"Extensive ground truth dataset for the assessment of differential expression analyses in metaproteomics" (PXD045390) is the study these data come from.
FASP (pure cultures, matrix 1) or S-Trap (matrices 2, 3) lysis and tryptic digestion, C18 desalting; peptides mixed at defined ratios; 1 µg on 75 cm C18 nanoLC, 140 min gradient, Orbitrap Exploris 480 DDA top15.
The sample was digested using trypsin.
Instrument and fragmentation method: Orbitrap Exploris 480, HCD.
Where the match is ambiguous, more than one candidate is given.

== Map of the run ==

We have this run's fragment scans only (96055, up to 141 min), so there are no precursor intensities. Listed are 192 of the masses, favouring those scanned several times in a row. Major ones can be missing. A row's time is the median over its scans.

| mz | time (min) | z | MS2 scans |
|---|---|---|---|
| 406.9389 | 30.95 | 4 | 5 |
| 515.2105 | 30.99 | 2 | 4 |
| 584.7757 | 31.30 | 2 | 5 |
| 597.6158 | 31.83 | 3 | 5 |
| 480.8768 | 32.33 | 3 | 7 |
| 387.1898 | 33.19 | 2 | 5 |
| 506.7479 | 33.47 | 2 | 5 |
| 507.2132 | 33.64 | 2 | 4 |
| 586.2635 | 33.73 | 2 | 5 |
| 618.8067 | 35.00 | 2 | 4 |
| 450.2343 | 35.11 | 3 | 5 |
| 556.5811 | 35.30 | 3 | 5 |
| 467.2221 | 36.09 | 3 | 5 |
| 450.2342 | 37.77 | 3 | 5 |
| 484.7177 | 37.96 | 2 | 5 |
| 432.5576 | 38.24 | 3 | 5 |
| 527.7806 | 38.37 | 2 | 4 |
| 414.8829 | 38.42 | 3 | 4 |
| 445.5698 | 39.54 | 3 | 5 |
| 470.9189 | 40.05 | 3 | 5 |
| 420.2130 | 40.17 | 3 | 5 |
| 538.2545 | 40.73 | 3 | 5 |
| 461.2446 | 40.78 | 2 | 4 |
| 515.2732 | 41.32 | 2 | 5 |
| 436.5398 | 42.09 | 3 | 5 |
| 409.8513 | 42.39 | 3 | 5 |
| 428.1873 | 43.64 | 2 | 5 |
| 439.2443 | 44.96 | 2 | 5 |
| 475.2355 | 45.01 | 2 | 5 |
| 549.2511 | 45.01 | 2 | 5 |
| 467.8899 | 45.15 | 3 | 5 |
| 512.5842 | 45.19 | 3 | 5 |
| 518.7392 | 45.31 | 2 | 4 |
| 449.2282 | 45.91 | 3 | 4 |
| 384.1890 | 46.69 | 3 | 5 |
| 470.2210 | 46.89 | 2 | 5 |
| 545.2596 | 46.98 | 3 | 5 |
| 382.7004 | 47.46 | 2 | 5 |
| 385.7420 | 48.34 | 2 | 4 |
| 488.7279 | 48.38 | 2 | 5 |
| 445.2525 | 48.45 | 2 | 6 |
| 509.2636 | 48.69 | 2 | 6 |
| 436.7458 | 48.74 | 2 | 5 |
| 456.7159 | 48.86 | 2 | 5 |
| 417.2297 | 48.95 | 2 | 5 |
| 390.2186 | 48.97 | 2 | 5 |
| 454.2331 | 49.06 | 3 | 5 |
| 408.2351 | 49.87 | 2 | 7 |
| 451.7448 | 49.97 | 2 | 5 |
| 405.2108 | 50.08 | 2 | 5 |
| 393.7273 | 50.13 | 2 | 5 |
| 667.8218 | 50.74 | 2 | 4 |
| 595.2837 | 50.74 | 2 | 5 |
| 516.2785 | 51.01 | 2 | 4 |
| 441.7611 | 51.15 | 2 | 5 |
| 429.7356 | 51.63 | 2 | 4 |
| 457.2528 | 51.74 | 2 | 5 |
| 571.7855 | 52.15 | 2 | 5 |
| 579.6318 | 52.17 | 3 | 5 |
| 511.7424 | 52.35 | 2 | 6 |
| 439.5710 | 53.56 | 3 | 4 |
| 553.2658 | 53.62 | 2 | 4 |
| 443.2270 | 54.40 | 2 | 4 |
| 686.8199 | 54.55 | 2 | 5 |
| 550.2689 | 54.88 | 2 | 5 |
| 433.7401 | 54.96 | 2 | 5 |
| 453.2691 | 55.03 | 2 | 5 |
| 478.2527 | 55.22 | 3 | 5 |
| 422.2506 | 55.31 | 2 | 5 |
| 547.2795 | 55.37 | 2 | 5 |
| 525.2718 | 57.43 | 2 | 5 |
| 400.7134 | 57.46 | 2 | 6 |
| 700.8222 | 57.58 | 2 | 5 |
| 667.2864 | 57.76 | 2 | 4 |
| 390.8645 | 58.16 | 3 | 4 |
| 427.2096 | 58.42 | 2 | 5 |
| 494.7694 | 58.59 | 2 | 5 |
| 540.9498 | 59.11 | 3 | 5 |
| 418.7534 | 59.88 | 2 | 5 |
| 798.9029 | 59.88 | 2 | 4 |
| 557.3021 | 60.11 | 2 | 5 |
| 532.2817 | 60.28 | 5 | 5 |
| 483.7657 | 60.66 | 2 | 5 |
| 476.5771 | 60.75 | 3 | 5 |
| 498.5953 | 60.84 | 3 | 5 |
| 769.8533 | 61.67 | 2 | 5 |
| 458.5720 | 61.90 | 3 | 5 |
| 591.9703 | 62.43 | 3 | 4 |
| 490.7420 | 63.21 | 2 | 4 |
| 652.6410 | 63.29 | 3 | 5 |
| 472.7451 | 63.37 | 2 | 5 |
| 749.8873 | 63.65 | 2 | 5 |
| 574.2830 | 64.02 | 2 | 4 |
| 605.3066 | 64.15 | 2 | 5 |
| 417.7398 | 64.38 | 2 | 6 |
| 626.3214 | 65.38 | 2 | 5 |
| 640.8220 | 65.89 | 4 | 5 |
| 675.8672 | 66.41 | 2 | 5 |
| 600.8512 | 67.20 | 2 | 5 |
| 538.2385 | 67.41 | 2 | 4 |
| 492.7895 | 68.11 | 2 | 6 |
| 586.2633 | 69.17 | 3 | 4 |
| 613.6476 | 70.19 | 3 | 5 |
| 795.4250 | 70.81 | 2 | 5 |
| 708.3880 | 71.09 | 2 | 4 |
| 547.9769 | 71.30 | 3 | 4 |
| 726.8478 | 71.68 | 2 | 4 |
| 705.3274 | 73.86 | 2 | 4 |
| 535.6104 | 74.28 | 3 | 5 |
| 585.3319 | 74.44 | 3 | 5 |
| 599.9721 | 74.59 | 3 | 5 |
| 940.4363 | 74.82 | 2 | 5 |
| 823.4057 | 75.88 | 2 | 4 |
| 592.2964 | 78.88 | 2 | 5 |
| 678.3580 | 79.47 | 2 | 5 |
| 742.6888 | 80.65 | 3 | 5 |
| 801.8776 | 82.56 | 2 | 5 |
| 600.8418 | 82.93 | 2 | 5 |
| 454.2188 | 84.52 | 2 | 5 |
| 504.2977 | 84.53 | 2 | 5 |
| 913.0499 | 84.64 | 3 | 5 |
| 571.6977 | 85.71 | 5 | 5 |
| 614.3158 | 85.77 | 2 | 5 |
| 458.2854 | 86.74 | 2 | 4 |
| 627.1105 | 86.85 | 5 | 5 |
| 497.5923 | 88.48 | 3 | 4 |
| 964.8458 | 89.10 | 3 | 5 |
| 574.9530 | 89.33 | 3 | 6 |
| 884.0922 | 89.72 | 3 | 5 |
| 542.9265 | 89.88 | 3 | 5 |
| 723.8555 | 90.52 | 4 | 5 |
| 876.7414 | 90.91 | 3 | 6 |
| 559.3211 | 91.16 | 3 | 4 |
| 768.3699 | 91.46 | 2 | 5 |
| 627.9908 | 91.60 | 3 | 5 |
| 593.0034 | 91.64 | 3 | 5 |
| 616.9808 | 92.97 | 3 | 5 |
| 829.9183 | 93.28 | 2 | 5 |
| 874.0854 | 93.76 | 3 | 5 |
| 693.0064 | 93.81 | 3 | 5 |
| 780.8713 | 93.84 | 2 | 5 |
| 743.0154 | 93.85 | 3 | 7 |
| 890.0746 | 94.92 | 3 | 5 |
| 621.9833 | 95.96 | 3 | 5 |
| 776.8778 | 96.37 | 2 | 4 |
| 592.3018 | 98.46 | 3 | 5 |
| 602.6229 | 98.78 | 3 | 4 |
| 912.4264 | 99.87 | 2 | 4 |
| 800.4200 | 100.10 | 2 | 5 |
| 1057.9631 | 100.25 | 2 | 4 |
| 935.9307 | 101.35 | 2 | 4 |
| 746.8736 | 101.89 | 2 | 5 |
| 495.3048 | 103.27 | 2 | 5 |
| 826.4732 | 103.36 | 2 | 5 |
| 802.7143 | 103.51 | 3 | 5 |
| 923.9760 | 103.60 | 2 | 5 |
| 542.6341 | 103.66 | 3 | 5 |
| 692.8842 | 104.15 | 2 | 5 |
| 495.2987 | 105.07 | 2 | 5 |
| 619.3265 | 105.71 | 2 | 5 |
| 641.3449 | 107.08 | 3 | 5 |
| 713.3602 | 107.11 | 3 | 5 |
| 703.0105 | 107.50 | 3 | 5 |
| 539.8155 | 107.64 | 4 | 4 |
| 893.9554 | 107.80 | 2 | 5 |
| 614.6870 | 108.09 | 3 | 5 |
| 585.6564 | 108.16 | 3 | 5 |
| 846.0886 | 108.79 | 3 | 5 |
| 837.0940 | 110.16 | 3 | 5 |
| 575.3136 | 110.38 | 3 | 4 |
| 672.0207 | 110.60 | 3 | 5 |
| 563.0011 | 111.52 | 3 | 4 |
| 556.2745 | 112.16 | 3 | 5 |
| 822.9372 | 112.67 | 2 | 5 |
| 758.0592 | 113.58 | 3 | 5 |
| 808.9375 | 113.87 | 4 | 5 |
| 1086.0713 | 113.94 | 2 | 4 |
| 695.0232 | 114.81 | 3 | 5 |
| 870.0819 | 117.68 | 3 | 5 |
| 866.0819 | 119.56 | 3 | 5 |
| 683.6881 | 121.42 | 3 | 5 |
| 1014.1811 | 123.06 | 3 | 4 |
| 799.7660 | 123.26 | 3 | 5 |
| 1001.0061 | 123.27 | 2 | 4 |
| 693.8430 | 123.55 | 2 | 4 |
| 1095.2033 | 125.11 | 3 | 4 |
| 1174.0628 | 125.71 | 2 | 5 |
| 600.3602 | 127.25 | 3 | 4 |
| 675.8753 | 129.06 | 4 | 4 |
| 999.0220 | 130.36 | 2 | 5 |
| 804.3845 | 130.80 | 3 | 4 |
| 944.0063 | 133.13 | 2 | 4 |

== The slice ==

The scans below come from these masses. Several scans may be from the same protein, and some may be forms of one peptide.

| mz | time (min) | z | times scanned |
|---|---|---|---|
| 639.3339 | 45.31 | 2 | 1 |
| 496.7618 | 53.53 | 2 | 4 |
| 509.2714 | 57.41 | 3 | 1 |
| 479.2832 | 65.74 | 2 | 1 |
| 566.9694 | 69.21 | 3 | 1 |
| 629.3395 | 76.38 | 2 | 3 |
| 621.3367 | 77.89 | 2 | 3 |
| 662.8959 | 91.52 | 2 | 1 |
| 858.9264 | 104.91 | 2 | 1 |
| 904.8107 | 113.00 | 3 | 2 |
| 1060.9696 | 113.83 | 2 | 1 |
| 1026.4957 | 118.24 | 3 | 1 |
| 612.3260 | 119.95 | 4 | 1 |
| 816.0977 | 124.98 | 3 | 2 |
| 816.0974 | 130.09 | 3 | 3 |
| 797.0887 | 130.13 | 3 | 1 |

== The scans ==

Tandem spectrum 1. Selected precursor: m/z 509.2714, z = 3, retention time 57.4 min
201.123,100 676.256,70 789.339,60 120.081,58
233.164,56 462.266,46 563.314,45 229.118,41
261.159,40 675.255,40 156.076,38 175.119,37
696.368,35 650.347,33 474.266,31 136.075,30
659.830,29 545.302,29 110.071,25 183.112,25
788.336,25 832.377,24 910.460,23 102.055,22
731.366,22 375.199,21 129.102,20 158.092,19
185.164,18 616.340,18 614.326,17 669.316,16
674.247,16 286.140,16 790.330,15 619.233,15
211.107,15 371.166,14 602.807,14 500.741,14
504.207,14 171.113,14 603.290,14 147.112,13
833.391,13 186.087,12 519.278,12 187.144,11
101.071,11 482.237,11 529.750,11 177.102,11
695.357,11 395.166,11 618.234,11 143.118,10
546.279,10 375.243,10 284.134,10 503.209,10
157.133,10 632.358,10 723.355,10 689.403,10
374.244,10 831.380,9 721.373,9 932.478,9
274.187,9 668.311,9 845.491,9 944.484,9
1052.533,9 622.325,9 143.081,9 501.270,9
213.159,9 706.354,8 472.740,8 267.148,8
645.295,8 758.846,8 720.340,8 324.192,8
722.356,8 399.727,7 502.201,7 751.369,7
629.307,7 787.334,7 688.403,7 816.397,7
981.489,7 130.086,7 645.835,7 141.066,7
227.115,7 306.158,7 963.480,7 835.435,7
Assigned peaks: y1 at 175.119, y3 at 375.199, y4 at 474.266, y5 at 545.302, y6 at 616.340, y7 at 731.366, b6 at 696.368, b8 at 910.460, b9 at 981.489, b10 at 1052.533, y1-NH3 at 158.092, b9-H2O at 963.480, a2 at 157.133, Imm-E at 102.055
Top candidate: AIRPEEVDAAVAER
Reliability: 90%
Protein: Elongation factor Ts (tsf, Q1MH53, Rhizobium johnstonii)

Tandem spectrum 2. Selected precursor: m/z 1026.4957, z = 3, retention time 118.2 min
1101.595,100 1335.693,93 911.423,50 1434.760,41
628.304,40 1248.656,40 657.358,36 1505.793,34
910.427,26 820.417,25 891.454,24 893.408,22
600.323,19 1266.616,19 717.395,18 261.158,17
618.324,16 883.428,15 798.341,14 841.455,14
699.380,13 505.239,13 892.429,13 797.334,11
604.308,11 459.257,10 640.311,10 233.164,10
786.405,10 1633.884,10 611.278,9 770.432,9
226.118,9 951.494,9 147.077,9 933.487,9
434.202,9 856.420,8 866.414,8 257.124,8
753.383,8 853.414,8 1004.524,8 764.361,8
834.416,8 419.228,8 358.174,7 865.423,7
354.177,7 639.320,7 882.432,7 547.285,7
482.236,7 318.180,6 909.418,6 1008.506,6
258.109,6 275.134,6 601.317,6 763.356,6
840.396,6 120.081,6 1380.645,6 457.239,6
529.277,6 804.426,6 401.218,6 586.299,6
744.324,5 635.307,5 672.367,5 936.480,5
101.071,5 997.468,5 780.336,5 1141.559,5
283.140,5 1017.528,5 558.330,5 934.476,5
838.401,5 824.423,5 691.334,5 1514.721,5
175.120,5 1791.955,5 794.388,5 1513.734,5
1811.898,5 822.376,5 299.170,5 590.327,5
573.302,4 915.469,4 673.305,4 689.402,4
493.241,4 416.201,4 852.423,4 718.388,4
Assigned peaks: y1 at 147.077, y2 at 275.134, y5 at 628.304, y7 at 853.414, y8 at 910.427, y9 at 997.468, y12 at 1266.616, y13 at 1380.645, b8 at 841.455, b11 at 1141.559, b15 at 1513.734, b18 at 1811.898, y2-H2O at 257.124, y2-NH3 at 258.109, y5-NH3 at 611.278, y8-NH3 at 893.408, b5-NH3 at 493.241, b6-H2O at 639.320, b6-NH3 at 640.311, b7-NH3 at 753.383, b8-NH3 at 824.423, a1 at 101.071, Imm-F at 120.081
Top candidate: QVGPQFLAGDQGSIDLANPATSGPQPQQQQ
Reliability: 90%
Protein: DUF2865 domain-containing protein (RL2673, Q1MFW1, Rhizobium johnstonii)
Likely also present: IFGTQAVSFPIAYGPELNK, 2+, precursor 1026.55. Ions: b2 at 261.158, b3 at 318.180, b4 at 419.228, b5 at 547.285, b6 at 618.324, y6 at 657.358, b7 at 717.395, b8 at 804.426, y7 at 820.417, y8 at 891.454, b9 at 951.494, y10 at 1101.595, y11 at 1248.656, y12 at 1335.693, y13 at 1434.760, y14 at 1505.793

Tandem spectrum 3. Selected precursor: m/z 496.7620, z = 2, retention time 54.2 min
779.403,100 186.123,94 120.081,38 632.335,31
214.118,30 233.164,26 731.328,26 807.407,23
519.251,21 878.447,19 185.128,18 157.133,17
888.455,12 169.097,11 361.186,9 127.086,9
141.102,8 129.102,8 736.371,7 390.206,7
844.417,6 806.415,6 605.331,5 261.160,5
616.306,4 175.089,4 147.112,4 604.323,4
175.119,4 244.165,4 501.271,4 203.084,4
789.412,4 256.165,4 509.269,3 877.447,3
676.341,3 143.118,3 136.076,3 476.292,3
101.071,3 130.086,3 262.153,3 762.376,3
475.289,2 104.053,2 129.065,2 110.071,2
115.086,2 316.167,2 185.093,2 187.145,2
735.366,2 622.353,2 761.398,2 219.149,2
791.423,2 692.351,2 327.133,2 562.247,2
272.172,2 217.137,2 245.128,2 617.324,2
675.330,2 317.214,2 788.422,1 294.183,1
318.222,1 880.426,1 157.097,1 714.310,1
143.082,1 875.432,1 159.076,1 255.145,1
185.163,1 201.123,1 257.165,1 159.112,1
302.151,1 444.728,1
Assigned peaks: y1 at 175.119, y2 at 262.153, y3 at 390.206, y4 at 519.251, y5 at 632.335, y6 at 779.403, b2 at 214.118, b3 at 361.186, y6-H2O at 761.398, y6-NH3 at 762.376, a2 at 186.123, internal FI-CO at 233.164, internal FI at 261.160, Imm-Q at 101.071, Imm-F at 120.081
Top candidate: NVFIEQSR
Reliability: 99%
Protein: Elongation factor Ts (tsf, Q1MH53, Rhizobium johnstonii)
Likely also present: IAAMESAGIK, 2+, precursor 495.77. Ions: y1 at 147.112, b2 at 185.128, b3 at 256.165, y5 at 475.289, y7 at 735.366, b9 at 844.417, y9 at 877.447

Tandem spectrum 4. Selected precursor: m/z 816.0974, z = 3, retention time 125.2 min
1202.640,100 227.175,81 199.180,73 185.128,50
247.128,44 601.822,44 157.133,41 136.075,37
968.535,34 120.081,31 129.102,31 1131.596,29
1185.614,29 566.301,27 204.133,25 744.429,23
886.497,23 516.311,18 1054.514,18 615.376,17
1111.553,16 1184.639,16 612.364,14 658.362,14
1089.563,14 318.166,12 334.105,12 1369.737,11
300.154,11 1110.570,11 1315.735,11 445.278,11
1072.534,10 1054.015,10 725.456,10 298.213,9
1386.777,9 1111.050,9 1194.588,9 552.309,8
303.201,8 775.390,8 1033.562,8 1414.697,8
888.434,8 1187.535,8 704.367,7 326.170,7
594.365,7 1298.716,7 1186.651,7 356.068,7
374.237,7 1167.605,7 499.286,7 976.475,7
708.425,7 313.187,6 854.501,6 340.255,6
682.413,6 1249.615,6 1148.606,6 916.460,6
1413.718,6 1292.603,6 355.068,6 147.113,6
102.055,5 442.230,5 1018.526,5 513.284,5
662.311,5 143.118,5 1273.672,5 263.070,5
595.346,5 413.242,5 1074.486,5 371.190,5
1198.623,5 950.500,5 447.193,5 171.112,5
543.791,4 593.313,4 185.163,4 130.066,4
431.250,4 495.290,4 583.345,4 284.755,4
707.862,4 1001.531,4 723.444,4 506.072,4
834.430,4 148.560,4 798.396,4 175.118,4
Assigned peaks: y2 at 204.133, y3 at 303.201, y4 at 374.237, y5 at 445.278, y6 at 516.311, y7 at 615.376, y8 at 744.429, y10 at 886.497, y11 at 1033.562, y12 at 1148.606, y21++ at 1054.015, y22++ at 1110.570, b2 at 227.175, b3 at 340.255, b6 at 583.345, b7 at 682.413, b13 at 1413.718, b17++ at 916.460, b21++ at 1072.534, y6-NH3 at 499.286, a2 at 199.180, internal LGE at 300.154, internal VAAA at 313.187, internal AAEV at 371.190, Imm-E at 102.055, Imm-F at 120.081, y21++ 13C at 1054.514
Top candidate: LLLGEGVEKEETDFAAEVAAAVKG
Reliability: 99%
Protein: Elongation factor Ts (tsf, Q1MH53, Rhizobium johnstonii)
Likely also present: LLANTVIENYAIAID, 2+, precursor 816.95. Ions: y2 at 247.128, b3 at 298.213, y3 at 318.166, y4 at 431.250, b7 at 725.456, b8 at 854.501, b9 at 968.535, b10 at 1131.596, b11 at 1202.640

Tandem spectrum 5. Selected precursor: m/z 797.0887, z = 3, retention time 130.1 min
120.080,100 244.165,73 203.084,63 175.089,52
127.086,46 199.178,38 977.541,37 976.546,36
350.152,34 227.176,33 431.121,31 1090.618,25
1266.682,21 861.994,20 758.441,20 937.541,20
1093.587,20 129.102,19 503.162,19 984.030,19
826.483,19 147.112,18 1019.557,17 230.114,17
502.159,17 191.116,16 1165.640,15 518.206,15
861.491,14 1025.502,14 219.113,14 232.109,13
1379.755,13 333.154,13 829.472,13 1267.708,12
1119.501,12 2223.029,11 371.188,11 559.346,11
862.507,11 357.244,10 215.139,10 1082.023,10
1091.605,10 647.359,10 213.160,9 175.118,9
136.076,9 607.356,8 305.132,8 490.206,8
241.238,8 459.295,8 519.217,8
Compared with scan 4, the neutral mass is about 57.03 Da lighter. The peaks in common include scan 4's b2. Shifted by that mass, divided by the ion's charge: scan 4's y2 to 147.112 (y1 here), y6 to 459.295 (y5 here), y10 to 829.472 (y9 here), y11 to 976.546 (y10 here), y21++ to 1025.502 (y20++ here).
Assigned peaks: y1 at 147.112, y5 at 459.295, y8 at 758.441, y9 at 829.472, y10 at 976.546, y20++ at 1025.502, b2 at 227.176, y1-H2O at 129.102, a2 at 199.178, Imm-F at 120.080, y10 13C at 977.541
Top candidate: LLLGEGVEKEETDFAAEVAAAVK
Reliability: 90%
Protein: Elongation factor Ts (tsf, Q1MH53, Rhizobium johnstonii)

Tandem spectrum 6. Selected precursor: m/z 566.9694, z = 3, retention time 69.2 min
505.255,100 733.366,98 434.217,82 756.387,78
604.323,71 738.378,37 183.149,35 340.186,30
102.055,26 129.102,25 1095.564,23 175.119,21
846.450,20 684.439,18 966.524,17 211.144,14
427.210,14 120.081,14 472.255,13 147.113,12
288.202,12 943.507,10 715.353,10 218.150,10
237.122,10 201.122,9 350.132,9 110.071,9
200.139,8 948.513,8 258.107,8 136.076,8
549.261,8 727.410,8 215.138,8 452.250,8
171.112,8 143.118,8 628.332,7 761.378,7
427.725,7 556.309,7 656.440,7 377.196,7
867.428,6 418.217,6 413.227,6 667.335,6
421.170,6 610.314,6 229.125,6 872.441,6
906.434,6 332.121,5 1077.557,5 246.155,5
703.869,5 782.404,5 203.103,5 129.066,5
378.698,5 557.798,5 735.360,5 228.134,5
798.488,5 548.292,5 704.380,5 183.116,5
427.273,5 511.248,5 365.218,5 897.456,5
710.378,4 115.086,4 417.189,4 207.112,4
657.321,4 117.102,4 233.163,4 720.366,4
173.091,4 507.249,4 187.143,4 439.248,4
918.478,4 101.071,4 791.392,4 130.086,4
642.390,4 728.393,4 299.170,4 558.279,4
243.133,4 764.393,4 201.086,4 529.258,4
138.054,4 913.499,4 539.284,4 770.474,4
Assigned peaks: y1 at 175.119, y2 at 246.155, y3 at 377.196, y4 at 434.217, y5 at 505.255, y6 at 604.323, y7 at 733.366, y8 at 846.450, y9 at 943.507, y9++ at 472.255, b2 at 201.086, b5 at 529.258, b6 at 628.332, b8 at 756.387, b8++ at 378.698, b10 at 966.524, b11 at 1095.564, b11++ at 548.292, y4-NH3 at 417.189, y7-H2O at 715.353, b5-H2O at 511.248, b6-H2O at 610.314, b7-H2O at 667.335, b8-H2O at 738.378, b9-H2O++ at 418.217, b10-H2O at 948.513, b11-H2O at 1077.557, b11-H2O++ at 539.284, a1 at 102.055, a2 at 173.091, a8 at 728.393, internal GA-CO at 101.071, internal GA at 129.066, internal AV-CO at 143.118, internal AV at 171.112, internal PI-CO at 183.149, internal KA at 200.139, internal PI at 211.144, internal IE-CO at 215.138, internal AVG at 228.134, internal IE at 243.133, internal AVGA at 299.170, internal PIE at 340.186
Top candidate: EAEKAVGAPIEVAGMAR
Reliability: 99%
Protein: Elongation factor Ts (tsf, Q1MH53, Rhizobium johnstonii)

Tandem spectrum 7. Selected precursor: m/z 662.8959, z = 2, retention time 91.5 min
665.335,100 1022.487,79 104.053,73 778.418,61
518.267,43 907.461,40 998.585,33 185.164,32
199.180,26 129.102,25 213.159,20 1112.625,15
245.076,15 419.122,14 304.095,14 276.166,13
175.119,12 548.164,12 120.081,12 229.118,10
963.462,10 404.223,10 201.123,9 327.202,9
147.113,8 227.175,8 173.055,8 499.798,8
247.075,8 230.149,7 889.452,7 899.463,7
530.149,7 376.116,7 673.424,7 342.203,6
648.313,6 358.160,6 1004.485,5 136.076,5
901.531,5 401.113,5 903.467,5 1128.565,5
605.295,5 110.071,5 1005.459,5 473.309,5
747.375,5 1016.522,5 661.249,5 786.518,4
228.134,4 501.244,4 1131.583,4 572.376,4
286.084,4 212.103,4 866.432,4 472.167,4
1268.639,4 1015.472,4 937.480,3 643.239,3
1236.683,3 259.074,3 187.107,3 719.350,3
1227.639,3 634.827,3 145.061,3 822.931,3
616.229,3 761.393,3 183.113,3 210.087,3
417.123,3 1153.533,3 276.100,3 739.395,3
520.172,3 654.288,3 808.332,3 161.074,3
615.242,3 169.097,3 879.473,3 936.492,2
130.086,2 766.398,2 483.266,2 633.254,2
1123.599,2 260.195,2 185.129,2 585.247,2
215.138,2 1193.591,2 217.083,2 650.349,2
Assigned peaks: y1 at 147.113, y2 at 260.195, y5 at 473.309, y6 at 572.376, y7 at 673.424, y8 at 786.518, y9 at 901.531, y10 at 998.585, y10++ at 499.798, y11 at 1112.625, b2 at 213.159, b3 at 327.202, y1-H2O at 129.102, y1-NH3 at 130.086, a2 at 185.164
Top candidate: VINPDLTVAAAIK
Reliability: 99%
Protein: Elongation factor Ts (tsf, Q1MH53, Rhizobium johnstonii)

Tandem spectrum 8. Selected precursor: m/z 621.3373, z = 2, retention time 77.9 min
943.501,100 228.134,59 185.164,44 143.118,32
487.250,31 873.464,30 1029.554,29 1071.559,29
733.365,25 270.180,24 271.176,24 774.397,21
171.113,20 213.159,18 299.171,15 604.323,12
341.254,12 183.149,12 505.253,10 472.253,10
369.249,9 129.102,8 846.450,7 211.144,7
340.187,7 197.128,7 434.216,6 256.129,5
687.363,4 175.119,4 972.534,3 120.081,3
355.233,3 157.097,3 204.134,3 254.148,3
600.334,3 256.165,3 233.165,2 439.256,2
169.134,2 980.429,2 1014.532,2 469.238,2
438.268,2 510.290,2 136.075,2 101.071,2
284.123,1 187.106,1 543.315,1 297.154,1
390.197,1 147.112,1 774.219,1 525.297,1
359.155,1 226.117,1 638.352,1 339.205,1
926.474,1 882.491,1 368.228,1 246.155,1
Relative to scan 6, this peptide measures about 457.23 Da lighter. Shared peaks include that scan's y2, y4, y5, y6, y7, y8, y9 and y9++. Moved by the same mass: that scan's b11 to 638.352 (b7 here).
Assigned peaks: y1 at 175.119, y2 at 246.155, y4 at 434.216, y5 at 505.253, y6 at 604.323, y7 at 733.365, y8 at 846.450, y9 at 943.501, y9++ at 472.253, y10 at 1014.532, y11 at 1071.559, b2 at 171.113, b3 at 228.134, b4 at 299.171, b7 at 638.352, y9-NH3 at 926.474, a2 at 143.118, a4 at 271.176, internal VG-CO at 129.102, internal VG at 157.097, internal PI-CO at 183.149, internal PI at 211.144, internal GAP at 226.117, internal PIE at 340.187, internal PIEV at 439.256, internal PIEVA at 510.290
Top candidate: AVGAPIEVAGMAR
Reliability: 99%
Protein: Elongation factor Ts (tsf, Q1MH53, Rhizobium johnstonii)
Likely also present: VIGVVSSLPGEGK, 2+, precursor 621.36. Ions: y1 at 147.112, y2 at 204.134, b2 at 213.159, b3 at 270.180, b4 at 369.249, y4 at 390.197, y5 at 487.250, y6 at 600.334, y7 at 687.363, y8 at 774.397, y9 at 873.464, y10 at 972.534, y11 at 1029.554

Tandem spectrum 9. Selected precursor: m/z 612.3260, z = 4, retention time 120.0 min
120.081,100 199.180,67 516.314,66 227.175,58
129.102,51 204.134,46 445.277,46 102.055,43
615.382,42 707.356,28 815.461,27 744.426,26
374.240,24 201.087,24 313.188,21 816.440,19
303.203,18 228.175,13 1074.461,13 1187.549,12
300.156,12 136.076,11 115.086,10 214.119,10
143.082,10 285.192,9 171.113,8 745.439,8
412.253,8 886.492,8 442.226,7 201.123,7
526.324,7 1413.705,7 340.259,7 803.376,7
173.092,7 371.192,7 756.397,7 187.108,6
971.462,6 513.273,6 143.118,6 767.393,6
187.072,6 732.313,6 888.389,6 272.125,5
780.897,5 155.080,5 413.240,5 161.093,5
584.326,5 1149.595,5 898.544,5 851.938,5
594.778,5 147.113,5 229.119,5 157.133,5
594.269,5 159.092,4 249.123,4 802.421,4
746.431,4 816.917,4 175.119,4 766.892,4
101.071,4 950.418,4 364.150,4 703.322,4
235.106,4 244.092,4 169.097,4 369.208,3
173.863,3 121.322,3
The same neutral mass as scan 4, in a different charge state, but 5 min earlier. Shared peaks include that scan's y2, y3, y4, y5, y6, y7, y8 and y10.
Assigned peaks: y2 at 204.134, y3 at 303.203, y4 at 374.240, y5 at 445.277, y6 at 516.314, y7 at 615.382, y8 at 744.426, y9 at 815.461, y10 at 886.492, b2 at 227.175, b3 at 340.259, b5 at 526.324, b13 at 1413.705, b13++ at 707.356, b14++ at 780.897, y2-NH3 at 187.108, y3-H2O at 285.192, a2 at 199.180, internal AA-CO at 115.086, internal AA at 143.082, internal LG-CO at 143.118, internal LG at 171.113, internal AE-CO at 173.092, internal GE at 187.072, internal AE at 201.087, internal VE-CO at 201.123, internal AAA at 214.119, internal VE at 229.119, internal GEG at 244.092, internal AAE at 272.125, internal LGE at 300.156, internal VAAA at 313.188, internal TDF at 364.150, internal AAEV at 371.192, internal LLGE at 413.240, Imm-E at 102.055, Imm-F at 120.081
Top candidate: LLLGEGVEKEETDFAAEVAAAVKG
Reliability: 99%
Protein: Elongation factor Ts (tsf, Q1MH53, Rhizobium johnstonii)

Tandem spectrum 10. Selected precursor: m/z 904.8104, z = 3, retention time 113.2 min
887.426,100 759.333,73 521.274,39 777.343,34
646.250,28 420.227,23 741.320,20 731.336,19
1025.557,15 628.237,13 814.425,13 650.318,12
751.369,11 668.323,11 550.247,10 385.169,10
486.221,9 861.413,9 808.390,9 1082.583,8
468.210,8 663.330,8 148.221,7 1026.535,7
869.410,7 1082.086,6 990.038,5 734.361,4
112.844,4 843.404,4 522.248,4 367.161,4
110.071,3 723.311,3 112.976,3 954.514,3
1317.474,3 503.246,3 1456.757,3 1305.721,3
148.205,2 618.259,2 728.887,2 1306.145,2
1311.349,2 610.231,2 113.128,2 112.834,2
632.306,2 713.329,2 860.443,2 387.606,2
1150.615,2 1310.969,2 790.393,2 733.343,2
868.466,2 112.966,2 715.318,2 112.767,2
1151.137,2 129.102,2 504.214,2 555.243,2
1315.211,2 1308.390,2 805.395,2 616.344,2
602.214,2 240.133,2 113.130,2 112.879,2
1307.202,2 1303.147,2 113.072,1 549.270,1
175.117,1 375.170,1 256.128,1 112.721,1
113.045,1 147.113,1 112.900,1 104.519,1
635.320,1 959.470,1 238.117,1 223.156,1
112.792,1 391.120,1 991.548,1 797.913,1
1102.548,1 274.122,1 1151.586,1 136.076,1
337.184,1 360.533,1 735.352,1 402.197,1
Assigned peaks: y1 at 175.117, y6 at 616.344, y9 at 959.470, y16++ at 868.466, y18++ at 954.514, y19++ at 990.038, y20++ at 1025.557, y21++ at 1082.086, y22++ at 1150.615, b5 at 550.247, b6 at 663.330, b7 at 734.361, b8 at 805.395, b19++ at 991.548, a5 at 522.248, Imm-H at 110.071, y21++ 13C at 1082.583
Top candidate: (pyro)-QVAMHIAATAPLAIRPEEVDAAVAER
Reliability: 90%
Protein: Elongation factor Ts (tsf, Q1MH53, Rhizobium johnstonii)

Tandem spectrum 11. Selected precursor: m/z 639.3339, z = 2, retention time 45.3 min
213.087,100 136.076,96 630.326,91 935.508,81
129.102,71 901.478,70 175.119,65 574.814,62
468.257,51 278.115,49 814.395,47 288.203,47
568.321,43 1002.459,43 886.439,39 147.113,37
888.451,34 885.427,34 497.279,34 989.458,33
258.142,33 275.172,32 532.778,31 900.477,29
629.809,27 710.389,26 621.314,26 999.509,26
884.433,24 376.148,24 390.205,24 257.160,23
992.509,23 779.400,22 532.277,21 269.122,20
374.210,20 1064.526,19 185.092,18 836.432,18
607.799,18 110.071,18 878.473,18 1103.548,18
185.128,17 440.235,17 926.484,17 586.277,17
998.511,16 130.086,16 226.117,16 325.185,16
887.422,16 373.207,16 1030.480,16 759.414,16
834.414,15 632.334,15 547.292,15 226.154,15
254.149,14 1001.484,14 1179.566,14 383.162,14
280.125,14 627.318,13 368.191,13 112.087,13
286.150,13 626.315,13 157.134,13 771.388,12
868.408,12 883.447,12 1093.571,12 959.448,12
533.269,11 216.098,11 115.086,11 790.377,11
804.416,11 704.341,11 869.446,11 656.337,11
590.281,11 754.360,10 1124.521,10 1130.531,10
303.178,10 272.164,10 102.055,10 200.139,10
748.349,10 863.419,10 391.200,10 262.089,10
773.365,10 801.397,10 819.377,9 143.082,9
Against scan 3, this peptide measures about 285.14 Da heavier. Recurring here: scan 3's y1, y3, y5 and y6.
Assigned peaks: y1 at 175.119, y3 at 390.205, y5 at 632.334, y6 at 779.400, y7 at 878.473, y8 at 992.509, y9++ at 574.814, b2 at 286.150, b6 at 759.414, b7 at 888.451, b9 at 1103.548, b2-NH3 at 269.122, b3-NH3 at 383.162, b8-H2O at 998.511, a1 at 102.055, precursor-H2O++ at 630.326, Imm-R-NH3 at 112.087
Top candidate: ERNVFIEQSR
Reliability: 99%
Protein: Elongation factor Ts (tsf, Q1MH53, Rhizobium johnstonii)

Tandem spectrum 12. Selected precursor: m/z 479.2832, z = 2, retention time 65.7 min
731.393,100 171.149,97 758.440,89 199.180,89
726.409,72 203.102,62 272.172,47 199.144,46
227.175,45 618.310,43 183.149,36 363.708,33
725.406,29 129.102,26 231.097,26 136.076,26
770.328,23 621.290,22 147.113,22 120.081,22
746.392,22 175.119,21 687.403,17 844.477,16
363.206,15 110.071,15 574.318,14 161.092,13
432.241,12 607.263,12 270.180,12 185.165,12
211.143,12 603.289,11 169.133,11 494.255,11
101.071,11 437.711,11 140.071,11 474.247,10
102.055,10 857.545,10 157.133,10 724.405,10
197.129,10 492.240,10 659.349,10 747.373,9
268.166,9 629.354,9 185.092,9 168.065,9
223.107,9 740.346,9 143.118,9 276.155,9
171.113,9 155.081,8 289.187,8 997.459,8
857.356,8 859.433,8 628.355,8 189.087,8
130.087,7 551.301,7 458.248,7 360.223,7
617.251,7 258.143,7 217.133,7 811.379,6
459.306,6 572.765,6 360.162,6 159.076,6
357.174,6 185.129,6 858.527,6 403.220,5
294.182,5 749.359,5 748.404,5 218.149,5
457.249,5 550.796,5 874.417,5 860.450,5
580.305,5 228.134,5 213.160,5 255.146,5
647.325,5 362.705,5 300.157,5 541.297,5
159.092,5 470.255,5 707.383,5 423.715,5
Assigned peaks: y1 at 147.113, y2 at 276.155, y4 at 432.241, y6 at 618.310, y7 at 731.393, y8 at 844.477, b2 at 227.175, y1-H2O at 129.102, y1-NH3 at 130.087, y2-H2O at 258.143, a2 at 199.180, internal LGE at 300.157, internal LGEG at 357.174, Imm-E at 102.055
Top candidate: LLLGEGVEK
Reliability: 99%
Protein: Elongation factor Ts (tsf, Q1MH53, Rhizobium johnstonii)
Likely also present: VVALDVAAAK, 2+, precursor 478.79. Ions: b2 at 199.144, y2 at 218.149, b3 at 270.180, y3 at 289.187, y4 at 360.223, y6 at 574.318, y7 at 687.403, y8 at 758.440

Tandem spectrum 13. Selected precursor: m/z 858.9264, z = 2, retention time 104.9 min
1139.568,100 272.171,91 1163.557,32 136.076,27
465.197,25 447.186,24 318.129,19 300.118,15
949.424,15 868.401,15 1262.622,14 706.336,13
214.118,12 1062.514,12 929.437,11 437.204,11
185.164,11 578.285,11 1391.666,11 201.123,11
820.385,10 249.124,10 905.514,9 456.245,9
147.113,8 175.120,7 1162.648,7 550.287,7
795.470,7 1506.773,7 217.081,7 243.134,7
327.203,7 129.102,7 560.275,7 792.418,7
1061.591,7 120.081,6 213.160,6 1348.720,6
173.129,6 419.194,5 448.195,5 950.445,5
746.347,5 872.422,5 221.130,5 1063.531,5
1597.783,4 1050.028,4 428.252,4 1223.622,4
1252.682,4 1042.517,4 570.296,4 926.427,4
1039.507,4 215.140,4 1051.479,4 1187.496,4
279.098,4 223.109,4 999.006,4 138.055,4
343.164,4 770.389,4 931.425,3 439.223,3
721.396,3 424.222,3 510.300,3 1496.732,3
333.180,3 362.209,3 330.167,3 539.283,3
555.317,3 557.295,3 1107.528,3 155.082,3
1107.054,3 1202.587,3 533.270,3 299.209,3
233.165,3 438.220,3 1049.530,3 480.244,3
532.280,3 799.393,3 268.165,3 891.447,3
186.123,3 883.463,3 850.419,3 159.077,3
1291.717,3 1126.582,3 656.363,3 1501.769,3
Assigned peaks: y1 at 175.120, y2 at 272.171, y8 at 872.422, y9 at 929.437, y10 at 1042.517, y11 at 1139.568, y11++ at 570.296, b2 at 217.081, b3 at 318.129, b4 at 465.197, b5 at 578.285, y15-H2O at 1597.783, y15-H2O++ at 799.393, b3-H2O at 300.118, b4-H2O at 447.186, b5-H2O at 560.275, a4 at 437.204, a5 at 550.287, precursor-NH3++ at 850.419, internal EI-CO at 215.140, internal TF-CO at 221.130, internal EI at 243.134, internal TF at 249.124, internal PLG at 268.165, internal TFI at 362.209, Imm-F at 120.081
Top candidate: TDTFIPLGGGEEIDPR
Reliability: 99%
Protein: DUF2865 domain-containing protein (RL2673, Q1MFW1, Rhizobium johnstonii)
Likely also present: GGVLEVTLENPEFDAK, 2+, precursor 859.44. Ions: y1 at 147.113, b3 at 214.118, b4 at 327.203, y3 at 333.180, b5 at 456.245, y4 at 480.244, b6 at 555.317, b7 at 656.363, y6 at 706.336, y7 at 820.385, y8 at 949.424, y9 at 1062.514, y10 at 1163.557, y11 at 1262.622, y12 at 1391.666

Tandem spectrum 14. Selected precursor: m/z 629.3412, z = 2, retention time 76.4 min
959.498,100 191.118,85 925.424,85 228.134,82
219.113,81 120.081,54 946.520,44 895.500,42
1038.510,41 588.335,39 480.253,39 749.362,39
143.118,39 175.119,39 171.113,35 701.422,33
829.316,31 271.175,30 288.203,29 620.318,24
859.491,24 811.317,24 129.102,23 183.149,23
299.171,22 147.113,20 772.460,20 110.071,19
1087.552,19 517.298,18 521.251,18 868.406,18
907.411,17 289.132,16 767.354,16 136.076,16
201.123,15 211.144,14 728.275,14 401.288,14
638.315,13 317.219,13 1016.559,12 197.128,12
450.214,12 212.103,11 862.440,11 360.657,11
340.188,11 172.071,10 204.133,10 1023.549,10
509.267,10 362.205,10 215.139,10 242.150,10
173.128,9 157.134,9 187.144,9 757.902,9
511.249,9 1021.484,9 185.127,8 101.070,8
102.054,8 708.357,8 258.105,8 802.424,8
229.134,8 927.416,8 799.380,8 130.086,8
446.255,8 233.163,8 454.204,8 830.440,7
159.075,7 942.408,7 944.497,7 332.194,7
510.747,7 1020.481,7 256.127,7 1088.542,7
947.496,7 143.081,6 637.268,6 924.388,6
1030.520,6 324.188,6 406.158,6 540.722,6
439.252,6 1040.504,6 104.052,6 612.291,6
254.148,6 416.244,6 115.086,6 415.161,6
Relative to scan 8, this peptide measures about 16.01 Da heavier. Recurring here: scan 8's b2, b3, b4 and y1. Shifted by that mass: scan 8's y4 to 450.214, y5 to 521.251, y6 to 620.318, y7 to 749.362, y8 to 862.440.
Assigned peaks: y1 at 175.119, y4 at 450.214, y5 at 521.251, y6 at 620.318, y7 at 749.362, y8 at 862.440, y9 at 959.498, y9++ at 480.253, y11 at 1087.552, b2 at 171.113, b3 at 228.134, b4 at 299.171, y9-CH4SO at 895.500, a2 at 143.118, a4 at 271.175, internal PIE at 340.188, internal PIEV at 439.252, Imm-E at 102.054, Imm-M at 104.052
Top candidate: AVGAPIEVAGM(ox)AR
Reliability: 90%
Protein: Elongation factor Ts (tsf, Q1MH53, Rhizobium johnstonii)
Likely also present: NTHGTGC(cam)TLSSALAAELGK, 3+, precursor 629.98. Ions: y1 at 147.113, y2 at 204.133, y3 at 317.219, y5 at 517.298, y6 at 588.335, y7 at 701.422, b7 at 728.275, y8 at 772.460, y9 at 859.491, b9 at 942.408, y10 at 946.520

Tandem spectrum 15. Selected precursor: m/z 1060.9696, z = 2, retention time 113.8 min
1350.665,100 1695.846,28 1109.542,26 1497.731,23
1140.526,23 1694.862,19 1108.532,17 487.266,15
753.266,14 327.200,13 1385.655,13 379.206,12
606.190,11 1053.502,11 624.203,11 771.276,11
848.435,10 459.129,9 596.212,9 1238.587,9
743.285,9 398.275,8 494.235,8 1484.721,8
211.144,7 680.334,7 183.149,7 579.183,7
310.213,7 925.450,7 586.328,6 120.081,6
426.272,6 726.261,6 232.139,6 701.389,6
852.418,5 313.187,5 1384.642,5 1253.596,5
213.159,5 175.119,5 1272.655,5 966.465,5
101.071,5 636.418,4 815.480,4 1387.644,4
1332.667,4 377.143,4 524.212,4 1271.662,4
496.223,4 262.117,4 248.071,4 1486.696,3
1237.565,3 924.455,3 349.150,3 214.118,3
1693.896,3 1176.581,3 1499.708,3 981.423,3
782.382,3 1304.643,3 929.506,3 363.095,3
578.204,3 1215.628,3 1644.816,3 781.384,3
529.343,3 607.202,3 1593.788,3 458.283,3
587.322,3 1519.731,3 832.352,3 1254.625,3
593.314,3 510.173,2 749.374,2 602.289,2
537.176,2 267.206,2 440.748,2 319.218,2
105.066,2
Assigned peaks: y1 at 175.119, y2 at 232.139, y3 at 379.206, y4 at 494.235, y5 at 593.314, y6 at 680.334, y7 at 781.384, y8 at 852.418, y9 at 966.465, y10 at 1053.502, y11 at 1140.526, y12 at 1253.596, y13 at 1350.665, y14 at 1497.731, y14++ at 749.374, y15 at 1644.816, b2 at 248.071, b3 at 363.095, b6 at 624.203, b7 at 771.276, b9 at 981.423, y13-H2O at 1332.667, b5-H2O at 459.129, b6-H2O at 606.190, b7-H2O at 753.266, a6 at 596.212, a7 at 743.285, internal PI-CO at 183.149, internal PI at 211.144, internal GGF at 262.117, internal DGGF at 377.143, Imm-F at 120.081
Top candidate: SC(cam)DGGFFPISSNATSVDFGR
Reliability: 99%
Protein: DUF2865 domain-containing protein (RL2673, Q1MFW1, Rhizobium johnstonii)
Likely also present: LVGGVPIVFEPSPPQDPTNR, 2+, precursor 1060.07. Ions: b2 at 213.159, b4 at 327.200, b5 at 426.272, y5 at 602.289, y8 at 924.455, y10 at 1108.532, y12 at 1384.642

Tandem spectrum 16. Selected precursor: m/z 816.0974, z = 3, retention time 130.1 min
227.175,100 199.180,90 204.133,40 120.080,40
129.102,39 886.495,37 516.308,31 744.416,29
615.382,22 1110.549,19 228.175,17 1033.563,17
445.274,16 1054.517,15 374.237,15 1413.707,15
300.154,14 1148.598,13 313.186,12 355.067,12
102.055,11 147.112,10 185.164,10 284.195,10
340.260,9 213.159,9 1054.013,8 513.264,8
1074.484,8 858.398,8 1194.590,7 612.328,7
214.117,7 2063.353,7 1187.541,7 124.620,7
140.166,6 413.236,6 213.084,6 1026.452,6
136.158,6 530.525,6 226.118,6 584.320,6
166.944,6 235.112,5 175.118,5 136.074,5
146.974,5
The same precursor as scan 4, but 5 min later. Shared peaks include that scan's y6, y7, y8, y10, y11, y12, y21++ and y22++.
Assigned peaks: y2 at 204.133, y4 at 374.237, y5 at 445.274, y6 at 516.308, y7 at 615.382, y8 at 744.416, y10 at 886.495, y11 at 1033.563, y12 at 1148.598, y21++ at 1054.013, y22++ at 1110.549, b2 at 227.175, b3 at 340.260, b13 at 1413.707, a2 at 199.180, internal AAA at 214.117, internal LLG at 284.195, internal LGE at 300.154, internal VAAA at 313.186, internal LLGE at 413.236, Imm-E at 102.055, Imm-F at 120.080, y21++ 13C at 1054.517
Top candidate: LLLGEGVEKEETDFAAEVAAAVKG
Reliability: 90%
Protein: Elongation factor Ts (tsf, Q1MH53, Rhizobium johnstonii)

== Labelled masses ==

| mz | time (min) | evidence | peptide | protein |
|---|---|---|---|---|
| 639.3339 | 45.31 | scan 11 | ERNVFIEQSR | tsf |
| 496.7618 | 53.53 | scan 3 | NVFIEQSR | tsf |
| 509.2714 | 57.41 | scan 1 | AIRPEEVDAAVAER | tsf |
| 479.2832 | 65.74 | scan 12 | LLLGEGVEK | tsf |
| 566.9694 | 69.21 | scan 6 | EAEKAVGAPIEVAGMAR | tsf |
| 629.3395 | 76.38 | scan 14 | AVGAPIEVAGM(ox)AR | tsf |
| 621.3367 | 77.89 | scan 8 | AVGAPIEVAGMAR | tsf |
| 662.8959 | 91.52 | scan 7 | VINPDLTVAAAIK | tsf |
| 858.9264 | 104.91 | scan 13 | TDTFIPLGGGEEIDPR | DUF2865 domain-containing protein (Q1MFW1) |
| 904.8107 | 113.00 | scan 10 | (pyro)-QVAMHIAATAPLAIRPEEVDAAVAER | tsf |
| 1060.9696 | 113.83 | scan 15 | SC(cam)DGGFFPISSNATSVDFGR | DUF2865 domain-containing protein (Q1MFW1) |
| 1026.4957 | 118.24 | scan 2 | QVGPQFLAGDQGSIDLANPATSGPQPQQQQ | DUF2865 domain-containing protein (Q1MFW1) |
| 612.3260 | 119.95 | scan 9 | LLLGEGVEKEETDFAAEVAAAVKG | tsf |
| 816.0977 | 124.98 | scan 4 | LLLGEGVEKEETDFAAEVAAAVKG | tsf |
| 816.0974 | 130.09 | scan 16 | LLLGEGVEKEETDFAAEVAAAVKG | tsf |
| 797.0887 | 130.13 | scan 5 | LLLGEGVEKEETDFAAEVAAAVK | tsf |

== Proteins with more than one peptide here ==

- Scans 1, 3, 4, 5, 6, 7, 8, 9, 10, 11, 12, 14 and 16: 10 peptides of Elongation factor Ts (tsf, Q1MH53, Rhizobium johnstonii). These scans cover residues 188-223 and 255-308 of its 308 residues.
- Scans 2, 13 and 15: 3 peptides of DUF2865 domain-containing protein (RL2673, Q1MFW1, Rhizobium johnstonii). These scans cover residues 164-179, 198-217 and 336-365 of its 365 residues.